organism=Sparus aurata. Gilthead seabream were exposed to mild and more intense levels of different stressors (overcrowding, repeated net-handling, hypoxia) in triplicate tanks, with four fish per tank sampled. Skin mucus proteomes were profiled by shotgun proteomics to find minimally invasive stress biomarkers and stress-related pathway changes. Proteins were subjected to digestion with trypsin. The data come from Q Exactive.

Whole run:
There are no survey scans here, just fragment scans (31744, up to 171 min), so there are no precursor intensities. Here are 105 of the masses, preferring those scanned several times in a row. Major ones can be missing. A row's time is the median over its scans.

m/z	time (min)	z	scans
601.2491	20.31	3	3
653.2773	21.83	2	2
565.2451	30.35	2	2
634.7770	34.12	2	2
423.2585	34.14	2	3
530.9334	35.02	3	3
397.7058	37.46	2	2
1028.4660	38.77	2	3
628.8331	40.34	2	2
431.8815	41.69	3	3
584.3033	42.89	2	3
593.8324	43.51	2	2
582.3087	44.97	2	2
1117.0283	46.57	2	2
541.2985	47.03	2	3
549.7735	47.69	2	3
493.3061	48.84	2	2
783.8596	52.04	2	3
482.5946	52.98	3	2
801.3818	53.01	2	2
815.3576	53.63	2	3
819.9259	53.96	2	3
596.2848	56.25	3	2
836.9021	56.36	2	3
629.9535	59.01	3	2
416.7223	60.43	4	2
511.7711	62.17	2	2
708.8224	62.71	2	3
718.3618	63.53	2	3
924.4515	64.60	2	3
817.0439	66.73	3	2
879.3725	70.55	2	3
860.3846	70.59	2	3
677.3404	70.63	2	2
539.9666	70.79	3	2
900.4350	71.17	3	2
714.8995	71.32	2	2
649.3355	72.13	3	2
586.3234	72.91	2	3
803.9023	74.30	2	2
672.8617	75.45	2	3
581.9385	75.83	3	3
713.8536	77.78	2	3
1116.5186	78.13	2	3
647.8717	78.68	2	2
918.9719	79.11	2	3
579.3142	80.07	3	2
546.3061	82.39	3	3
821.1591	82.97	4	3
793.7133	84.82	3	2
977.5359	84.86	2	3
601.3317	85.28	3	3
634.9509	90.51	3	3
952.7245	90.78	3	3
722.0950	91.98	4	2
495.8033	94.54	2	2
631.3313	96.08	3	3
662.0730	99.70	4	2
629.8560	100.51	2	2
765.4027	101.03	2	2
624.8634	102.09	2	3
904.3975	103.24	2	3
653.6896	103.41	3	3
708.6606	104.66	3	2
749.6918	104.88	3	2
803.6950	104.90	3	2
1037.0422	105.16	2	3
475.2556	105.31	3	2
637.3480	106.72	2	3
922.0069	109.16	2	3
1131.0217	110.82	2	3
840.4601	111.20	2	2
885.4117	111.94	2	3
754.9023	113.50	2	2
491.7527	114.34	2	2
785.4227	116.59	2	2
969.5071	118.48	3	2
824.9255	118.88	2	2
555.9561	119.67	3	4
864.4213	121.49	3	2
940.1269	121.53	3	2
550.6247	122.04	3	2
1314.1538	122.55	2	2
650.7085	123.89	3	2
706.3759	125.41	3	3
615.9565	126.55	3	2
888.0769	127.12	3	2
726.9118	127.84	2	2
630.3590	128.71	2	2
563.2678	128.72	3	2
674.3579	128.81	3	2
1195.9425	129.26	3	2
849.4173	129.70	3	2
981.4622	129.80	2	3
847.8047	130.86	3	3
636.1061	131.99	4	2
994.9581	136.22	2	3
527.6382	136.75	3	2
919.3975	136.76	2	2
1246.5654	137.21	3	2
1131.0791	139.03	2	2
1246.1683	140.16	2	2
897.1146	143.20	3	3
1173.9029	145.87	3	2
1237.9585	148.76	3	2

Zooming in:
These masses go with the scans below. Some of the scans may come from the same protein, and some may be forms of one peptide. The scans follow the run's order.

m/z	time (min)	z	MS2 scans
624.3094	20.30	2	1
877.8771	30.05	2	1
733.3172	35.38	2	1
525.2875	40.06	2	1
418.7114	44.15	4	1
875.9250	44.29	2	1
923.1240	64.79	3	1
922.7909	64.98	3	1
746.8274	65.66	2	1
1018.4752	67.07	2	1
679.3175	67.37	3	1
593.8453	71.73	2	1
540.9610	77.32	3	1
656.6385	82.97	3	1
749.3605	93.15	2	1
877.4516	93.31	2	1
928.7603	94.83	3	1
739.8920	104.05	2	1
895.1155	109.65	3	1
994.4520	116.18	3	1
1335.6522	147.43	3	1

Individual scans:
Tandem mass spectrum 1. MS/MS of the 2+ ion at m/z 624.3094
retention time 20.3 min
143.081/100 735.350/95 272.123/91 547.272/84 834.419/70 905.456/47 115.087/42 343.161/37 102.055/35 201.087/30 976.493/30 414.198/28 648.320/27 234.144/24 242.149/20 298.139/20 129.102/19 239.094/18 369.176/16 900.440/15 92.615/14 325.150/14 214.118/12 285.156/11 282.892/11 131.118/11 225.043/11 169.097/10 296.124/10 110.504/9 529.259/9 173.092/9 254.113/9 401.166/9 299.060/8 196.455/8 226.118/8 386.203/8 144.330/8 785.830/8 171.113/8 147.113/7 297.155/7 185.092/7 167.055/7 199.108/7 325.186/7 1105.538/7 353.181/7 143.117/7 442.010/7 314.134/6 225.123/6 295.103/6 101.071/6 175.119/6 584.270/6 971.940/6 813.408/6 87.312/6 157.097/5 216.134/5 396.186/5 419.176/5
Explained peaks: 147.113 = y1 +K, 234.144 = y2 +S, 547.272 = y5 +PSE, 648.320 = y6 +T, 735.350 = y7 +S, 834.419 = y8 +V, 905.456 = y9 +A, 976.493 = y10 +A, 1105.538 = y11 +E, 143.081 = b2 +AA, 272.123 = b3 +E, 343.161 = b4 +A, 414.198 = b5 +A, 129.102 = y1-H2O, 216.134 = y2-H2O, 529.259 = y5-H2O, 254.113 = b3-H2O, 325.150 = b4-H2O, 396.186 = b5-H2O, 115.087 = a2, 386.203 = a5, 143.117 = AV-CO internal, 157.097 = PS-CO internal, 171.113 = AV internal, 173.092 = AE-CO internal, 185.092 = PS internal, 199.108 = TP internal, 201.087 = AE internal, 242.149 = AAV internal, 296.124 = PSE-H2O internal, 314.134 = PSE internal, 401.166 = PSES internal, 102.055 = imm E
Peptide matches:
1) AAEAAVSTPSESK | 99%
From: Replication termination factor 2 (RTF2, A0A671WQ07)

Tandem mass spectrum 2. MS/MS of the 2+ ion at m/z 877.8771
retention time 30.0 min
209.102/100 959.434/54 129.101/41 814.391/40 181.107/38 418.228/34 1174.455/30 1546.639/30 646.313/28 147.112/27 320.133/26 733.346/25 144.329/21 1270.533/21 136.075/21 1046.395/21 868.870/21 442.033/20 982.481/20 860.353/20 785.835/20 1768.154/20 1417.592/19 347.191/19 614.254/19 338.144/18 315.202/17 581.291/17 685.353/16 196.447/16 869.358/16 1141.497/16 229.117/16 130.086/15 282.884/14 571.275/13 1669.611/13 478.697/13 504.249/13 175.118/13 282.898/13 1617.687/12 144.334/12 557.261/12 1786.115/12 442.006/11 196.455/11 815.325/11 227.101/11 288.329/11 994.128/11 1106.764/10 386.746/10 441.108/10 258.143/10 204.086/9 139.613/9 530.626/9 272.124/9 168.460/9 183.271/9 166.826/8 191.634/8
Explained peaks: 147.112 = y1 +K, 347.191 = y3 +AE, 418.228 = y4 +A, 581.291 = y5 +Y, 1141.497 = y10, 1270.533 = y11 +E, 1417.592 = y12 +F, 1546.639 = y13 +E, 1617.687 = y14 +A, 209.102 = b2 +HA, 338.144 = b3 +E, 614.254 = b5 +FE, 815.325 = b7 +SN, 1046.395 = b9 +C[Carbamidomethyl]A, 1174.455 = b10 +Q, 129.101 = y1-H2O, 130.086 = y1-NH3, 258.143 = y2-H2O, 320.133 = b3-H2O, 181.107 = a2, 868.870 = parent-H2O^2+, 869.358 = parent-NH3^2+, 272.124 = AAE internal, 136.075 = imm Y
Peptide matches:
1) HAEFESNC[Carbamidomethyl]AQYAAEK | 99%
From: Neurobeachin (LRBA, A0A671U652)

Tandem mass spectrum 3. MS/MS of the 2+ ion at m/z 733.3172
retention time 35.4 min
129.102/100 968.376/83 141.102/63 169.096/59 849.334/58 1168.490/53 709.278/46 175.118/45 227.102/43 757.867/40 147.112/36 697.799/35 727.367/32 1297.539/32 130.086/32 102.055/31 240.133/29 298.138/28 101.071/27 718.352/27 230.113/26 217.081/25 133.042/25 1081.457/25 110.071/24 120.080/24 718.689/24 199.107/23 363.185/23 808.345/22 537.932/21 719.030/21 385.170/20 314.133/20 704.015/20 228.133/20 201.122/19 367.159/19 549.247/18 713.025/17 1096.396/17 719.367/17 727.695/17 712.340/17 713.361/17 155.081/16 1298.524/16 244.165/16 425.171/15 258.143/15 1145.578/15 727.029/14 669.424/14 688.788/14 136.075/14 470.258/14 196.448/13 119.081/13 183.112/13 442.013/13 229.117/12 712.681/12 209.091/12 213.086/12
Explained peaks: 147.112 = y1 +K, 363.185 = y3 +SE, 549.247 = y5 +GE, 709.278 = y6 +C[Carbamidomethyl], 808.345 = y7 +V, 968.376 = y8 +C[Carbamidomethyl], 1081.457 = y9 +I, 1168.490 = y10 +S, 1297.539 = y11 +E, 697.799 = y12^2+ +P, 169.096 = b2 +AP, 298.138 = b3 +E, 385.170 = b4 +S, 129.102 = y1-H2O, 130.086 = y1-NH3, 258.143 = y2-H2O, 688.788 = y12-H2O^2+, 367.159 = b4-H2O, 141.102 = a2, 314.133 = PES internal, 102.055 = imm E, 133.042 = imm C(cam)
Peptide matches:
1) APESIC[Carbamidomethyl]VC[Carbamidomethyl]GESEK | 99%
From: RING-type E3 ubiquitin transferase (si:busm1-163l24.3, A0A671W2G1)

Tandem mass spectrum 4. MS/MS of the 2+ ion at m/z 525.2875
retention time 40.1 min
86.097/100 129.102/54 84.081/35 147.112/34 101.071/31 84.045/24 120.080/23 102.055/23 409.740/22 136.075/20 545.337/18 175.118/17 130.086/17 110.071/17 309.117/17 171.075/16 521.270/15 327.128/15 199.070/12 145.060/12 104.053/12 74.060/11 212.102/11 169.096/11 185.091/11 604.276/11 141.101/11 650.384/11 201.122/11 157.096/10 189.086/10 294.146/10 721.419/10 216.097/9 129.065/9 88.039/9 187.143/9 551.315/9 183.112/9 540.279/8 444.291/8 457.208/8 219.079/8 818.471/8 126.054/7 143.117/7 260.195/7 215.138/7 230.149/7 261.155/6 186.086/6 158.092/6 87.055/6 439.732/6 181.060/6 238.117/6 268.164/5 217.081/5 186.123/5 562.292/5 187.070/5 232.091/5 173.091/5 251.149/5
Explained peaks: 175.118 = y1 +R, 444.291 = y4 +AVV, 545.337 = y5 +T, 217.081 = b2 +ES, 158.092 = y1-NH3, 199.070 = b2-H2O, 102.055 = a1, 189.086 = a2, 74.060 = imm T, 84.045 = imm E-H2O, 86.097 = imm L/I
Peptide matches:
1) ESSSLTAVVR at M+1 | 70%
From: Mucin-5AC-like (LOC115574765, A0A671YMJ9), if the peptide is right

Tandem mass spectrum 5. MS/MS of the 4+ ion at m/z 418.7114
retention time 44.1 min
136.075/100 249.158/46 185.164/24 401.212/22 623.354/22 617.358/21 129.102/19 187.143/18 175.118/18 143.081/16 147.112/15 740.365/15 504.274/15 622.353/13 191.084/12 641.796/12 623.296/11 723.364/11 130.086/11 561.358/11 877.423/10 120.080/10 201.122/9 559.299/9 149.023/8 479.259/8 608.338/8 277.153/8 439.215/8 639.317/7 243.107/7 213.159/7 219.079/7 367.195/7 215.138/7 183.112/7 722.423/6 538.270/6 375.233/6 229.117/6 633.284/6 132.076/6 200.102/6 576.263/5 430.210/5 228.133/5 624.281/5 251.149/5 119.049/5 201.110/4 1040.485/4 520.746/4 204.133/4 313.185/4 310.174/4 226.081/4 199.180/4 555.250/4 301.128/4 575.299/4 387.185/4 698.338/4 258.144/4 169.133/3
Explained peaks: 175.118 = y1 +R, 401.212 = y3 +PE, 201.110 = y3^2+, 538.270 = y4 +H, 639.317 = y5 +T, 740.365 = y6 +T, 877.423 = y7 +H, 439.215 = y7^2+, 1040.485 = y8 +Y, 520.746 = y8^2+, 641.796 = y10^2+ +NQ, 698.338 = y11^2+ +L, 277.153 = b2 +LY, 504.274 = b4 +LN, 430.210 = y7-H2O^2+, 576.263 = y9-NH3^2+, 633.284 = y10-NH3^2+, 249.158 = a2, 228.133 = LN internal, 243.107 = NQ internal, 301.128 = YH internal, 136.075 = imm Y
Peptide matches:
1) LYLNQYHTTHPER | 99%
From: GDP-mannose pyrophosphorylase Aa (GMPPA, A0A671XDS5)

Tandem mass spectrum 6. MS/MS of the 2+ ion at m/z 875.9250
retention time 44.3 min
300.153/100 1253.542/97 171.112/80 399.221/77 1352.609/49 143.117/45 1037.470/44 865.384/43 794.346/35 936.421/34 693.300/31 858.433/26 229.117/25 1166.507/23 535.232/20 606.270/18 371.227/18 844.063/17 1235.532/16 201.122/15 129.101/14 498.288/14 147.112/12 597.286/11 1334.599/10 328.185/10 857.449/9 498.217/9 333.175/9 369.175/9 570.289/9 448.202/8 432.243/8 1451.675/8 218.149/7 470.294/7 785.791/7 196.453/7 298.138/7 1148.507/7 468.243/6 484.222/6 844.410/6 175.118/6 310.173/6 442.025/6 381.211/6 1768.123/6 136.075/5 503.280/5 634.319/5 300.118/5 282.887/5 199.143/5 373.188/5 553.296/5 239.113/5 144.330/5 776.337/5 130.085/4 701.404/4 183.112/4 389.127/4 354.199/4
Explained peaks: 147.112 = y1 +K, 218.149 = y2 +A, 333.175 = y3 +D, 448.202 = y4 +D, 535.232 = y5 +S, 606.270 = y6 +A, 693.300 = y7 +S, 794.346 = y8 +T, 865.384 = y9 +A, 936.421 = y10 +A, 1037.470 = y11 +T, 1166.507 = y12 +E, 1253.542 = y13 +S, 1352.609 = y14 +V, 1451.675 = y15 +V, 171.112 = b2 +AV, 300.153 = b3 +E, 399.221 = b4 +V, 498.288 = b5 +V, 129.101 = y1-H2O, 130.085 = y1-NH3, 201.122 = y2-NH3, 776.337 = y8-H2O, 1148.507 = y12-H2O, 1235.532 = y13-H2O, 1334.599 = y14-H2O, 381.211 = b4-H2O, 143.117 = a2, 371.227 = a4, 470.294 = a5, 199.143 = VV internal, 229.117 = VE internal, 310.173 = VEV-H2O internal, 328.185 = VEV internal, 389.127 = ASDD internal
Peptide matches:
1) AVEVVSETAATSASDDAK | 99%
From: Neurobeachin (LRBA, A0A671U652)

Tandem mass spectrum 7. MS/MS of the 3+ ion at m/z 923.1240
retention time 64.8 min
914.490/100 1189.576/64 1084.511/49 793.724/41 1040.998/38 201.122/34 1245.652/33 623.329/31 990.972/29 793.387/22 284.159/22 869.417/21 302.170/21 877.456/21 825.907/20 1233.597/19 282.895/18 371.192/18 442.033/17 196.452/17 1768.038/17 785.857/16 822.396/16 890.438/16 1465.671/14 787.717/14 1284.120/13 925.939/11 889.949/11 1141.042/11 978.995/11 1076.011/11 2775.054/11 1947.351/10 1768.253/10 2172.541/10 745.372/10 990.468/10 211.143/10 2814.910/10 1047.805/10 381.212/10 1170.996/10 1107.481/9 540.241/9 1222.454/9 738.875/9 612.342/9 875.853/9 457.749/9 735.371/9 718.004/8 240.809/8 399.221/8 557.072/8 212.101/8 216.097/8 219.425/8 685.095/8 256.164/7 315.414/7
Explained peaks: 914.490 = y10, 457.749 = y10^2+, 1245.652 = y13 +PPH, 623.329 = y13^2+, 738.875 = y16^2+ +SGS, 825.907 = y18^2+ +SS, 869.417 = y19^2+ +S, 990.468 = y21^2+ +NQ, 1040.998 = y22^2+ +T, 1084.511 = y23^2+ +S, 1141.042 = y24^2+ +L, 1189.576 = y25^2+ +P, 822.396 = y26^3+ +S, 201.122 = b2 +SL, 302.170 = b3 +T, 284.159 = b3-H2O, 371.192 = b4-H2O, 211.143 = PL internal, 216.097 = TN internal, 399.221 = LTSP internal, 990.972 = y21^2+ isotope
Peptide matches:
1) SLTSPLSTNQSSSSGSPPHPPAGSGSTLK at M+1 | 90%
From: RING-type E3 ubiquitin transferase (si:busm1-163l24.3, A0A671W2G1)

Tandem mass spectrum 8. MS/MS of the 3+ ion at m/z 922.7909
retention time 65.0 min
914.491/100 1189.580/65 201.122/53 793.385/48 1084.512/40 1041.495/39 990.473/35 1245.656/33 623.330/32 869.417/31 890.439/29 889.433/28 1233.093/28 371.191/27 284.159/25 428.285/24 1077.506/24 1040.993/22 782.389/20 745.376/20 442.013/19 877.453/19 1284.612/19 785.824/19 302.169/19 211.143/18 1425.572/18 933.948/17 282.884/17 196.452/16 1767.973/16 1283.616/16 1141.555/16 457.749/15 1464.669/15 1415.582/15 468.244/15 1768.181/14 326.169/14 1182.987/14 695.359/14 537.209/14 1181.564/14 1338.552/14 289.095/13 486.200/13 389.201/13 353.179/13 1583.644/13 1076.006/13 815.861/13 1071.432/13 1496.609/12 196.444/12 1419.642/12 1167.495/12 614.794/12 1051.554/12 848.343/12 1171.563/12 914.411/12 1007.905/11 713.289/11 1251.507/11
Explained peaks: 914.491 = y10, 457.749 = y10^2+, 1051.554 = y11 +H, 1245.656 = y13 +PP, 623.330 = y13^2+, 695.359 = y15^2+ +GS, 782.389 = y17^2+ +SS, 869.417 = y19^2+ +SS, 990.473 = y21^2+ +NQ, 1040.993 = y22^2+ +T, 1084.512 = y23^2+ +S, 1189.580 = y25^2+ +PL, 1233.093 = y26^2+ +S, 1283.616 = y27^2+ +T, 201.122 = b2 +SL, 302.169 = b3 +T, 389.201 = b4 +S, 1076.006 = y23-NH3^2+, 284.159 = b3-H2O, 371.191 = b4-H2O, 468.244 = b5-H2O, 211.143 = PL internal, 1041.495 = y22^2+ isotope
Peptide matches:
1) SLTSPLSTNQSSSSGSPPHPPAGSGSTLK | 90%
From: RING-type E3 ubiquitin transferase (si:busm1-163l24.3, A0A671W2G1)

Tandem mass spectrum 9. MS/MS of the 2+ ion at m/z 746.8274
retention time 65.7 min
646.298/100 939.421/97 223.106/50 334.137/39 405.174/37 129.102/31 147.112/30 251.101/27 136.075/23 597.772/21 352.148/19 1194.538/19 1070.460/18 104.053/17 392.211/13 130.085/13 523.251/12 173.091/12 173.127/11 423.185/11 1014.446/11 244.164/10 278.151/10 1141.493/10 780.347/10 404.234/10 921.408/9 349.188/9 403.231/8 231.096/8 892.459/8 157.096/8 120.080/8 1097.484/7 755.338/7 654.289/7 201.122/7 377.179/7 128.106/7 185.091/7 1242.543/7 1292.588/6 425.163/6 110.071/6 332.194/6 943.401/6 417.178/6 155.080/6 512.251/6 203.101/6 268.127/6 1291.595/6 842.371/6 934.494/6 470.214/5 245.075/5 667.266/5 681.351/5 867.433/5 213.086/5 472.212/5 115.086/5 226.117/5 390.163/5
Explained peaks: 147.112 = y1 +K, 392.211 = y4 +GTS, 523.251 = y5 +M, 654.289 = y6 +M, 755.338 = y7 +T, 842.371 = y8 +S, 939.421 = y9 +P, 470.214 = y9^2+, 1070.460 = y10 +M, 1141.493 = y11 +A, 1242.543 = y12 +T, 251.101 = b2 +SY, 352.148 = b3 +T, 423.185 = b4 +A, 129.102 = y1-H2O, 130.085 = y1-NH3, 921.408 = y9-H2O, 334.137 = b3-H2O, 405.174 = b4-H2O, 223.106 = a2, 155.080 = TA-H2O internal, 157.096 = PS-CO internal, 173.091 = TA internal, 185.091 = PS internal, 417.178 = MPST internal, 104.053 = imm M, 136.075 = imm Y
Peptide matches:
1) SYTAMPSTMMGTSK | 99%
From: Neurobeachin (LRBA, A0A671U652)
Probably co-isolated: VTPPDDNQLYAMK, charge 2, m/z 746.36; its peaks: 201.122 = b2, 278.151 = y2, 349.188 = y3, 512.251 = y4, 867.433 = y7, 1097.484 = y9, 1194.538 = y10, 1291.595 = y11

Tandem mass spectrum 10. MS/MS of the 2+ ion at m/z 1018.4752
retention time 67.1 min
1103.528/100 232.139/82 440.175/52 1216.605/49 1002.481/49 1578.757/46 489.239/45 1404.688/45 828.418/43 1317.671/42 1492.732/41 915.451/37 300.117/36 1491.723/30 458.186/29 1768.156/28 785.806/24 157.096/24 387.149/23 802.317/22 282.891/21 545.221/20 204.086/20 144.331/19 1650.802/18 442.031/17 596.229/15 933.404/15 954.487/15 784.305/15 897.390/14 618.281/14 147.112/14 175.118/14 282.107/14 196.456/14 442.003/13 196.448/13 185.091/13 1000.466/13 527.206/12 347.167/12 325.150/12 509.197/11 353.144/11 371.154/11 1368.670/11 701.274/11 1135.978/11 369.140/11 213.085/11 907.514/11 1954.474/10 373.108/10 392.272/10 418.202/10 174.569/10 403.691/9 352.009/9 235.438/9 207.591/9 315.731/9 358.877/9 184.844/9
Explained peaks: 175.118 = y1 +R, 232.139 = y2 +G, 347.167 = y3 +D, 418.202 = y4 +A, 489.239 = y5 +A, 618.281 = y6 +E, 828.418 = y8 +PL, 915.451 = y9 +S, 1002.481 = y10 +S, 1103.528 = y11 +T, 1216.605 = y12 +I, 1404.688 = y14 +ST, 1491.723 = y15 +S, 1578.757 = y16 +S, 185.091 = b2 +SP, 300.117 = b3 +D, 387.149 = b4 +S, 458.186 = b5 +A, 545.221 = b6 +S, 933.404 = b10, 282.107 = b3-H2O, 369.140 = b4-H2O, 440.175 = b5-H2O, 527.206 = b6-H2O, 701.274 = b8-H2O, 802.317 = b9-H2O, 157.096 = a2, 213.085 = PD internal, 371.154 = PDSA internal, 1492.732 = y15 isotope
Peptide matches:
1) SPDSASSSTITSSPLEAADGR | 99%
From: Neurobeachin (LRBA, A0A671U652)

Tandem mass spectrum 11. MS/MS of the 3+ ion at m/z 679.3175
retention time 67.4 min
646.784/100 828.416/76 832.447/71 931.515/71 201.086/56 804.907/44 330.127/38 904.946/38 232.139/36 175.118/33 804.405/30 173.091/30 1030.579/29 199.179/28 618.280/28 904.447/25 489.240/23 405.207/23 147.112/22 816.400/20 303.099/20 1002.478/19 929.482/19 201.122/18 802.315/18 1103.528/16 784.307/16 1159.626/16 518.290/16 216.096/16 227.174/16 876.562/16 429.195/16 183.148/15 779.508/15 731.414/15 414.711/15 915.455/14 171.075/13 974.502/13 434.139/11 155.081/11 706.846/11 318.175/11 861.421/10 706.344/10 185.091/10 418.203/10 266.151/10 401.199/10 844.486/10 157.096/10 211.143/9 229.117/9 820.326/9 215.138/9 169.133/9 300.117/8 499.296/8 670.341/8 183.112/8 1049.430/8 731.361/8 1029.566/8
The same neutral mass as scan 10, at another charge and at about the same time. Shared peaks include scan 10's y2, y4, y5, y6, y8, y9, y10 and y11.
Explained peaks: 175.118 = y1 +R, 232.139 = y2 +G, 418.203 = y4 +AD, 489.240 = y5 +A, 618.280 = y6 +E, 731.361 = y7 +L, 828.416 = y8 +P, 414.711 = y8^2+, 915.455 = y9 +S, 1002.478 = y10 +S, 1103.528 = y11 +T, 185.091 = b2 +SP, 300.117 = b3 +D, 820.326 = b9, 816.400 = y17-H2O^2+, 802.315 = b9-H2O, 157.096 = a2
Peptide matches:
1) SPDSASSSTITSSPLEAADGR | 99%
From: Neurobeachin (LRBA, A0A671U652)

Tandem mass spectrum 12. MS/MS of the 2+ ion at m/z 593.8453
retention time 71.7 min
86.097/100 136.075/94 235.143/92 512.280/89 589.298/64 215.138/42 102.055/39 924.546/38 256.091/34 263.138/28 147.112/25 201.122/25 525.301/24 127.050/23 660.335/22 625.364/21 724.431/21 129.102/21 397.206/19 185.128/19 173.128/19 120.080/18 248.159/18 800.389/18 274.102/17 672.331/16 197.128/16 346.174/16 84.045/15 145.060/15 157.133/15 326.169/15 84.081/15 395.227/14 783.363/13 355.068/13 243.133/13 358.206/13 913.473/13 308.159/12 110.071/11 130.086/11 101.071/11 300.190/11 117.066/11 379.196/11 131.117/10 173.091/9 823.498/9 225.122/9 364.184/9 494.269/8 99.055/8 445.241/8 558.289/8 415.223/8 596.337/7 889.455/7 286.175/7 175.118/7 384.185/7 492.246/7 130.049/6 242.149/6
Explained peaks: 147.112 = y1 +K, 358.206 = y3 +PN, 415.223 = y4 +G, 512.280 = y5 +P, 625.364 = y6 +L, 724.431 = y7 +V, 823.498 = y8 +V, 924.546 = y9 +T, 263.138 = b2 +YV, 364.184 = b3 +T, 129.102 = y1-H2O, 130.086 = y1-NH3, 346.174 = b3-H2O, 445.241 = b4-H2O, 235.143 = a2, 173.128 = VT-CO internal, 201.122 = VT internal, 300.190 = VTV internal, 84.081 = imm K-NH3, 86.097 = imm L/I, 136.075 = imm Y
Peptide matches:
1) YVTVVLPGPNK | 99%
From: F-lectin (A0A190KRF1)

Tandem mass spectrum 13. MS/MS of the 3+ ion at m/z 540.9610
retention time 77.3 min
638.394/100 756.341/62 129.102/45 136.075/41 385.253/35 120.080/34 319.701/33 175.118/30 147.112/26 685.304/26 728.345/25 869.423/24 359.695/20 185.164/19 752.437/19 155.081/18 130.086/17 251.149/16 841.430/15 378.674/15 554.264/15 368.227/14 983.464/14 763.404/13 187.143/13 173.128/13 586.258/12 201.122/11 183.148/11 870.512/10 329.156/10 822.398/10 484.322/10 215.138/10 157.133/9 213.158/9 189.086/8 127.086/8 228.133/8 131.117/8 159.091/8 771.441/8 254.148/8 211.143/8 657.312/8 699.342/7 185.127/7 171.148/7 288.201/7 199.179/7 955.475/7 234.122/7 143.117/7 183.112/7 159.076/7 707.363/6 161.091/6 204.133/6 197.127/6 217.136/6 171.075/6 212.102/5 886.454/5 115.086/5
Explained peaks: 175.118 = y1 +R, 288.201 = y2 +I, 385.253 = y3 +P, 484.322 = y4 +V, 638.394 = y6 +PG, 319.701 = y6^2+, 752.437 = y7 +N, 329.156 = b3 +DGR, 554.264 = b6 +PGA, 685.304 = b7 +M, 756.341 = b8 +A, 378.674 = b8^2+, 869.423 = b9 +L, 983.464 = b10 +N, 368.227 = y3-NH3, 657.312 = a7, 728.345 = a8, 841.430 = a9, 955.475 = a10, 127.086 = PG-CO internal, 155.081 = PG internal, 157.133 = AL-CO internal, 183.148 = PI-CO internal, 185.127 = AL internal, 197.127 = VP internal, 211.143 = PI internal, 212.102 = NP internal, 228.133 = LN internal, 254.148 = PGV internal
Peptide matches:
1) DGRPGAMALNPGVPIR | 99%
From: Neurobeachin (LRBA, A0A671U652)

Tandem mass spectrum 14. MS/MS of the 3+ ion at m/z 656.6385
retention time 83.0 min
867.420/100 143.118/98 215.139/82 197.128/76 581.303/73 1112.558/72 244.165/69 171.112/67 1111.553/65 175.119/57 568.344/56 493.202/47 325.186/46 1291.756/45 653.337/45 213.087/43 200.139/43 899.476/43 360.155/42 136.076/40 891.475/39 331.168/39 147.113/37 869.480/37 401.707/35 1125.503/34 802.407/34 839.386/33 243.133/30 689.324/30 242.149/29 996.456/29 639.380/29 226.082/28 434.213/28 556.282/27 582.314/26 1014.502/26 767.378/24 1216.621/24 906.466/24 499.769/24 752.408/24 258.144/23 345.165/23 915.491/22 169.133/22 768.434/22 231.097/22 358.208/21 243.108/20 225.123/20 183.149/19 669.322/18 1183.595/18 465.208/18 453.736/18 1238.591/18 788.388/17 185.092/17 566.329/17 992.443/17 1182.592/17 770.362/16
Explained peaks: 175.119 = y1 +R, 669.322 = y5, 770.362 = y6 +T, 867.420 = y7 +P, 434.213 = y7^2+, 996.456 = y8 +E, 1125.503 = y9 +E, 1238.591 = y10 +L, 243.108 = b2 +NQ, 226.082 = b2-NH3
Peptide matches:
1) NQQDMLLEEPTNGWHR | 99%
From: GDP-mannose pyrophosphorylase Aa (GMPPA, A0A671XDS5)

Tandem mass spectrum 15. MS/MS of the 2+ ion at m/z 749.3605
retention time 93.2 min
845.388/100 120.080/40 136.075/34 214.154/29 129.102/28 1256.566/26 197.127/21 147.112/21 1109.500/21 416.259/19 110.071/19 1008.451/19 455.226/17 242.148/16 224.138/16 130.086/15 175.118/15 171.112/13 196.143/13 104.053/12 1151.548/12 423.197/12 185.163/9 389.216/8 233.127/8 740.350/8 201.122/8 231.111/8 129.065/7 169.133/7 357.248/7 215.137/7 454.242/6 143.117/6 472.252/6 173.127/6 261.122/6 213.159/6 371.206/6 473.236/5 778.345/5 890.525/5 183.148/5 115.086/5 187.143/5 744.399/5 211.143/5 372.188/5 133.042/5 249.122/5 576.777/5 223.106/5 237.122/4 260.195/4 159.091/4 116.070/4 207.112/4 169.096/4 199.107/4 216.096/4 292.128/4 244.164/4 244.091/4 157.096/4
Explained peaks: 175.118 = y1 +R, 416.259 = y4 +AGI, 845.388 = y8, 423.197 = y8^2+, 1008.451 = y9 +Y, 1109.500 = y10 +T, 1256.566 = y11 +F, 242.148 = b2 +QL, 389.216 = b3 +F, 224.138 = b2-H2O, 371.206 = b3-H2O, 372.188 = b3-NH3, 472.252 = b4-H2O, 473.236 = b4-NH3, 214.154 = a2, 740.350 = parent-H2O^2+, 129.065 = AG internal, 143.117 = GI-CO internal, 171.112 = GI internal, 231.111 = FT-H2O internal, 233.127 = YP-CO internal, 244.091 = DAG internal, 249.122 = FT internal, 261.122 = YP internal, 120.080 = imm F, 133.042 = imm C(cam), 136.075 = imm Y
Peptide matches:
1) QLFTYPGC[Carbamidomethyl]DAGIR | 99%
From: Neurobeachin (LRBA, A0A671U652)

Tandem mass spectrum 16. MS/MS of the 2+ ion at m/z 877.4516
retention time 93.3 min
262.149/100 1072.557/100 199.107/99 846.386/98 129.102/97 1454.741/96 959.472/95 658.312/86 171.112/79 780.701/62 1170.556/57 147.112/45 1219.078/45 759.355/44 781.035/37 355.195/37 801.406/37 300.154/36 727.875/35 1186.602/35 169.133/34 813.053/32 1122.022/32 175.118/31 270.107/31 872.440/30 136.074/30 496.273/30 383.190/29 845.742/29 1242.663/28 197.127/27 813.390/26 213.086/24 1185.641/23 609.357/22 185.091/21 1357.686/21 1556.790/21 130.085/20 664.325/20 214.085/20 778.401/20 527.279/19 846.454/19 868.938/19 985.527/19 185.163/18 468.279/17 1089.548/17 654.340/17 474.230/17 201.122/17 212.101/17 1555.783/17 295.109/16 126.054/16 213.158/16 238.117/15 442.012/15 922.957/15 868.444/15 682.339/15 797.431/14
Explained peaks: 175.118 = y1 +R, 262.149 = y2 +S, 474.230 = y4 +PD, 658.312 = y6 +PS, 759.355 = y7 +T, 846.386 = y8 +S, 959.472 = y9 +L, 1072.557 = y10 +L, 1185.641 = y11 +I, 1242.663 = y12 +G, 1357.686 = y13 +D, 1454.741 = y14 +P, 727.875 = y14^2+, 1555.783 = y15 +T, 778.401 = y15^2+, 199.107 = b2 +TP, 300.154 = b3 +T, 682.339 = b7, 664.325 = b7-H2O, 171.112 = a2, 654.340 = a7, 868.444 = parent-H2O^2+, 868.938 = parent-NH3^2+, 185.091 = PS internal, 201.122 = LS internal, 213.086 = PD internal, 270.107 = PDG internal, 383.190 = PDGI internal, 496.273 = PDGIL internal, 609.357 = PDGILL internal, 1556.790 = y15 isotope
Peptide matches:
1) TPTPDGILLSTPSPDSR | 99%
From: Mucin-5AC-like (LOC115574765, A0A671YMJ9)

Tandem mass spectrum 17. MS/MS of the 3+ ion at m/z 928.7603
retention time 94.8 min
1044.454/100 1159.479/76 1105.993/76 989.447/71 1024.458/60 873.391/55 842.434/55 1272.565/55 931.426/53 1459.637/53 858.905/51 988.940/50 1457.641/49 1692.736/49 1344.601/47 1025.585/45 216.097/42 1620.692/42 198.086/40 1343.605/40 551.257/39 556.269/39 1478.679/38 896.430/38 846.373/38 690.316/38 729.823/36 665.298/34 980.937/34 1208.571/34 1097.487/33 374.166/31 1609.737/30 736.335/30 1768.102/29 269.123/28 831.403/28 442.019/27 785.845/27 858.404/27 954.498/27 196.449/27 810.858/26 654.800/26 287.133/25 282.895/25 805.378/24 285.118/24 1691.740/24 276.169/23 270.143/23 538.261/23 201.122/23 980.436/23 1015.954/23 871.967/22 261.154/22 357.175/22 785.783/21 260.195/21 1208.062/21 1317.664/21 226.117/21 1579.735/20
Explained peaks: 551.257 = y4, 665.298 = y5 +N, 736.335 = y6 +A, 873.391 = y7 +H, 1044.454 = y9 +GN, 1159.479 = y10 +D, 1272.565 = y11 +I, 1343.605 = y12 +A, 1457.641 = y13 +N, 1620.692 = y14 +Y, 810.858 = y14^2+, 1691.740 = y15 +A, 846.373 = y15^2+, 931.426 = y17^2+ +GI, 988.940 = y18^2+ +N[Deamidated], 1024.458 = y19^2+ +A, 1105.993 = y20^2+ +Y, 287.133 = b3 +ASQ, 374.166 = b4 +S, 980.436 = b10, 1097.487 = y20-NH3^2+, 269.123 = b3-H2O, 556.269 = b6-H2O, 1015.954 = b20-H2O^2+, 198.086 = SQ-H2O internal, 201.122 = SL internal, 216.097 = SQ internal, 357.175 = AN[Deamidated]GI internal, 989.447 = y18^2+ isotope, 1344.601 = y12 isotope
Peptide matches:
1) ASQSSLYAN[Deamidated]GIAYNAIDGNHANNFDR | 99%
From: F-lectin (A0A190KRF1)

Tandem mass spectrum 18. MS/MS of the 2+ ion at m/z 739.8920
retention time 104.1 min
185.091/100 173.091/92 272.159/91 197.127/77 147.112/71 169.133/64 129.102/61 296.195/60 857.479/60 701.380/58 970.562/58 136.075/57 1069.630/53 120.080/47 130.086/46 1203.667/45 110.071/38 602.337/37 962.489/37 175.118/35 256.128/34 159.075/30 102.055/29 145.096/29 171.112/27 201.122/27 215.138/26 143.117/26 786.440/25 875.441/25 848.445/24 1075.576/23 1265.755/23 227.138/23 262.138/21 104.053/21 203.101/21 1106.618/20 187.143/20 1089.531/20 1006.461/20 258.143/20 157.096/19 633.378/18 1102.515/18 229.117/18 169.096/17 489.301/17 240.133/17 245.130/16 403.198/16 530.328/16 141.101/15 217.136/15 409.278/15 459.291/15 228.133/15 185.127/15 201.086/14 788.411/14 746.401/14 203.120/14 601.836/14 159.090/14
Explained peaks: 147.112 = y1 +K, 489.301 = y5, 701.380 = y7 +PD, 848.445 = y8 +F, 962.489 = y9 +N, 1075.576 = y10 +L, 173.091 = b2 +TA, 272.159 = b3 +V, 403.198 = b4 +M, 129.102 = y1-H2O, 130.086 = y1-NH3, 145.096 = a2, 104.053 = imm M, 120.080 = imm F
Peptide matches:
1) TAVMLNFPDAATVK at M+1 | 99%
From: Neurobeachin (LRBA, A0A671U652)

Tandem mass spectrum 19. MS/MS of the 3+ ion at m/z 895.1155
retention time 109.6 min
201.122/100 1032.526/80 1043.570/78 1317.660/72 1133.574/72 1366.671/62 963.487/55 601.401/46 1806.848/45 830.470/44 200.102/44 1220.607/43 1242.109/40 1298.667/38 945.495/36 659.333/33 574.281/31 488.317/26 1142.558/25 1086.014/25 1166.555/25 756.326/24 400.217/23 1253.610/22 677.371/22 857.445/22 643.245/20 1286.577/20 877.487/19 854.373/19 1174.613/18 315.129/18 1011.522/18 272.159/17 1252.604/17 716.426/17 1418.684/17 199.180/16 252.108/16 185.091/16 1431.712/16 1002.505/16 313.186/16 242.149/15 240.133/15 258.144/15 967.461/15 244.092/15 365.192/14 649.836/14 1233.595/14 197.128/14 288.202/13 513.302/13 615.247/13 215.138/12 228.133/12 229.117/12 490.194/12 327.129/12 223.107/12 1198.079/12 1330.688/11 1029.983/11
Explained peaks: 288.202 = y2 +LR, 488.317 = y4 +SL, 601.401 = y5 +I, 716.426 = y6 +D, 830.470 = y7 +N, 945.495 = y8 +D, 1032.526 = y9 +S, 1133.574 = y10 +T, 1220.607 = y11 +S, 1317.660 = y12 +P, 659.333 = y12^2+, 1431.712 = y13 +N, 1806.848 = y16 +PDY, 1086.014 = y19^2+ +INH, 1142.558 = y20^2+ +I, 1242.109 = y22^2+ +AQ, 201.122 = b2 +TV, 272.159 = b3 +A, 400.217 = b4 +Q, 513.302 = b5 +I, 877.487 = b8 +INH, 1366.671 = b12, 1198.079 = y21-NH3^2+, 1233.595 = y22-NH3^2+, 185.091 = PS internal, 200.102 = AQ internal, 228.133 = IN internal, 229.117 = DI internal, 242.149 = QI internal, 252.108 = NH internal, 313.186 = AQI internal, 365.192 = INH internal, 490.194 = PDYN internal
Peptide matches:
1) TVAQIINHPDYNPSTSDNDISLLR | 99%
From: Zgc:100868 (LOC115576232, A0A671XR18) (or a close relative)

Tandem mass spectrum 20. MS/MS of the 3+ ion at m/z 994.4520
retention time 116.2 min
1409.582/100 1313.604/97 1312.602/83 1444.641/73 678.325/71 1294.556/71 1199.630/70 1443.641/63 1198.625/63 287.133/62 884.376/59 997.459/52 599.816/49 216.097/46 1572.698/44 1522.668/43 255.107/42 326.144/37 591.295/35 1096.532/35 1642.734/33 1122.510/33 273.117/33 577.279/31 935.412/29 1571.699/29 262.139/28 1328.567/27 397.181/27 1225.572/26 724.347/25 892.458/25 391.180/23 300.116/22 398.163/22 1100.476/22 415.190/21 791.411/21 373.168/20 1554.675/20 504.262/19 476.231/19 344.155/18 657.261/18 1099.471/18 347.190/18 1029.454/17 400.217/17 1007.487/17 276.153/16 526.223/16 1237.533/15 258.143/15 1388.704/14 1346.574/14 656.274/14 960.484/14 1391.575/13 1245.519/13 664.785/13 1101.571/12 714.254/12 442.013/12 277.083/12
Explained peaks: 262.139 = y2 +DK, 391.180 = y3 +E, 504.262 = y4 +L, 591.295 = y5 +S, 678.325 = y6 +S, 791.411 = y7 +L, 892.458 = y8 +T, 1007.487 = y9 +D, 1122.510 = y10 +D, 1237.533 = y11 +D, 1294.556 = y12 +G, 1409.582 = y13 +D, 1522.668 = y14 +L, 216.097 = b2 +SQ, 287.133 = b3 +A, 400.217 = b4 +L, 1029.454 = b10, 1245.519 = b12 +SE, 1346.574 = b13 +T, 373.168 = y3-H2O, 1391.575 = y13-H2O, 1328.567 = b13-H2O
Peptide matches:
1) SQALGNQNSESETLLDGDDDTLSSLEDK | 99%
From: Neurobeachin (LRBA, A0A671U652)

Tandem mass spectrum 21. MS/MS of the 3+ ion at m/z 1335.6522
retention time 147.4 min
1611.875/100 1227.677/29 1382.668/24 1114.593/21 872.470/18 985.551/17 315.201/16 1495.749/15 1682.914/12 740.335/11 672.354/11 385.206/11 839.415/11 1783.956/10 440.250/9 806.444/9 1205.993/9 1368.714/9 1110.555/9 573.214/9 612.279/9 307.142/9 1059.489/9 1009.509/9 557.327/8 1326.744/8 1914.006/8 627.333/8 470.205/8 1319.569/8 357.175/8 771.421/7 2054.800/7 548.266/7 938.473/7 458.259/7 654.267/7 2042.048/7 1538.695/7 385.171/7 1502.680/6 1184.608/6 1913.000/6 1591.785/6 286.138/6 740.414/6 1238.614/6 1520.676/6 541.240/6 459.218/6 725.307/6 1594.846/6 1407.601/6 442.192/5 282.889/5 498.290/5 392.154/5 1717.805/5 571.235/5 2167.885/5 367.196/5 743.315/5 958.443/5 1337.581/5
Explained peaks: 315.201 = y3 +APK, 557.327 = y5 +EL, 672.354 = y6 +D, 771.421 = y7 +V, 872.470 = y8 +T, 985.551 = y9 +L, 1114.593 = y10 +E, 1227.677 = y11 +I, 1326.744 = y12 +V, 1611.875 = y15 +PST, 806.444 = y15^2+, 1682.914 = y16 +A, 1783.956 = y17 +T, 1913.000 = y18 +E, 2042.048 = y19 +E, 458.259 = b5, 1337.581 = b13, 1594.846 = y15-NH3, 440.250 = b5-H2O, 958.443 = b10-H2O, 1059.489 = b11-H2O, 1319.569 = b13-H2O, 1520.676 = b15-NH3, 286.138 = PST internal, 357.175 = TAPS internal, 385.171 = PSAE internal, 385.206 = PSTV internal, 498.290 = PSTVI internal, 627.333 = PSTVIE internal, 1914.006 = y18 isotope
Peptide matches:
1) TISGVSQSSETMESINGPSAEETAPSTVIELTVDELAPK | 90%
From: Neurobeachin (LRBA, A0A671U652)

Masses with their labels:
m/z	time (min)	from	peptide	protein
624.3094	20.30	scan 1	AAEAAVSTPSESK	RTF2
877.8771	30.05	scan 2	HAEFESNC[Carbamidomethyl]AQYAAEK	LRBA
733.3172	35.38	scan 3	APESIC[Carbamidomethyl]VC[Carbamidomethyl]GESEK	si:busm1-163l24.3
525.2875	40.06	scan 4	ESSSLTAVVR at M+1 (uncertain)	Mucin-5AC-like (A0A671YMJ9), if the peptide is right
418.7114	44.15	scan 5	LYLNQYHTTHPER	GMPPA
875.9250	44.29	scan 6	AVEVVSETAATSASDDAK	LRBA
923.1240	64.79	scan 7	SLTSPLSTNQSSSSGSPPHPPAGSGSTLK at M+1	si:busm1-163l24.3
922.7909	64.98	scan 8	SLTSPLSTNQSSSSGSPPHPPAGSGSTLK	si:busm1-163l24.3
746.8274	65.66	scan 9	SYTAMPSTMMGTSK	LRBA
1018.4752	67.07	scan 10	SPDSASSSTITSSPLEAADGR	LRBA
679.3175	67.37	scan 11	SPDSASSSTITSSPLEAADGR	LRBA
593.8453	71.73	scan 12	YVTVVLPGPNK	F-lectin (A0A190KRF1)
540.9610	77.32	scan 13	DGRPGAMALNPGVPIR	LRBA
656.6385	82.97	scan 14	NQQDMLLEEPTNGWHR	GMPPA
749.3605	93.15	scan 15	QLFTYPGC[Carbamidomethyl]DAGIR	LRBA
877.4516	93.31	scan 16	TPTPDGILLSTPSPDSR	Mucin-5AC-like (A0A671YMJ9)
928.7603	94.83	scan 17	ASQSSLYAN[Deamidated]GIAYNAIDGNHANNFDR	F-lectin (A0A190KRF1)
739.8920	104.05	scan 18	TAVMLNFPDAATVK at M+1	LRBA
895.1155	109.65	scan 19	TVAQIINHPDYNPSTSDNDISLLR	Zgc:100868 (A0A671XR18) (or a close relative)
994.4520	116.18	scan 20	SQALGNQNSESETLLDGDDDTLSSLEDK	LRBA
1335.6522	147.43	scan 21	TISGVSQSSETMESINGPSAEETAPSTVIELTVDELAPK	LRBA

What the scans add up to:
- Scans 2, 6, 9, 10, 11, 13, 15, 18, 20 and 21: 9 peptides of Neurobeachin (LRBA, A0A671U652). These scans cover residues 24-39, 950-1009, 1095-1112, 1468-1481, 1920-1934, 2033-2060, 2152-2165 and 2813-2825 of its 2863 residues.
- Scans 3, 7 and 8: 2 peptides of RING-type E3 ubiquitin transferase (si:busm1-163l24.3, A0A671W2G1). These scans cover residues 546-574 and 925-937 of its 1101 residues.
- Scans 5 and 14: 2 peptides of GDP-mannose pyrophosphorylase Aa (GMPPA, A0A671XDS5). These scans cover residues 203-218 and 262-274 of its 395 residues.
- Scans 12 and 17: 2 peptides of F-lectin (A0A190KRF1). These scans cover residues 143-153 and 179-204 of its 312 residues.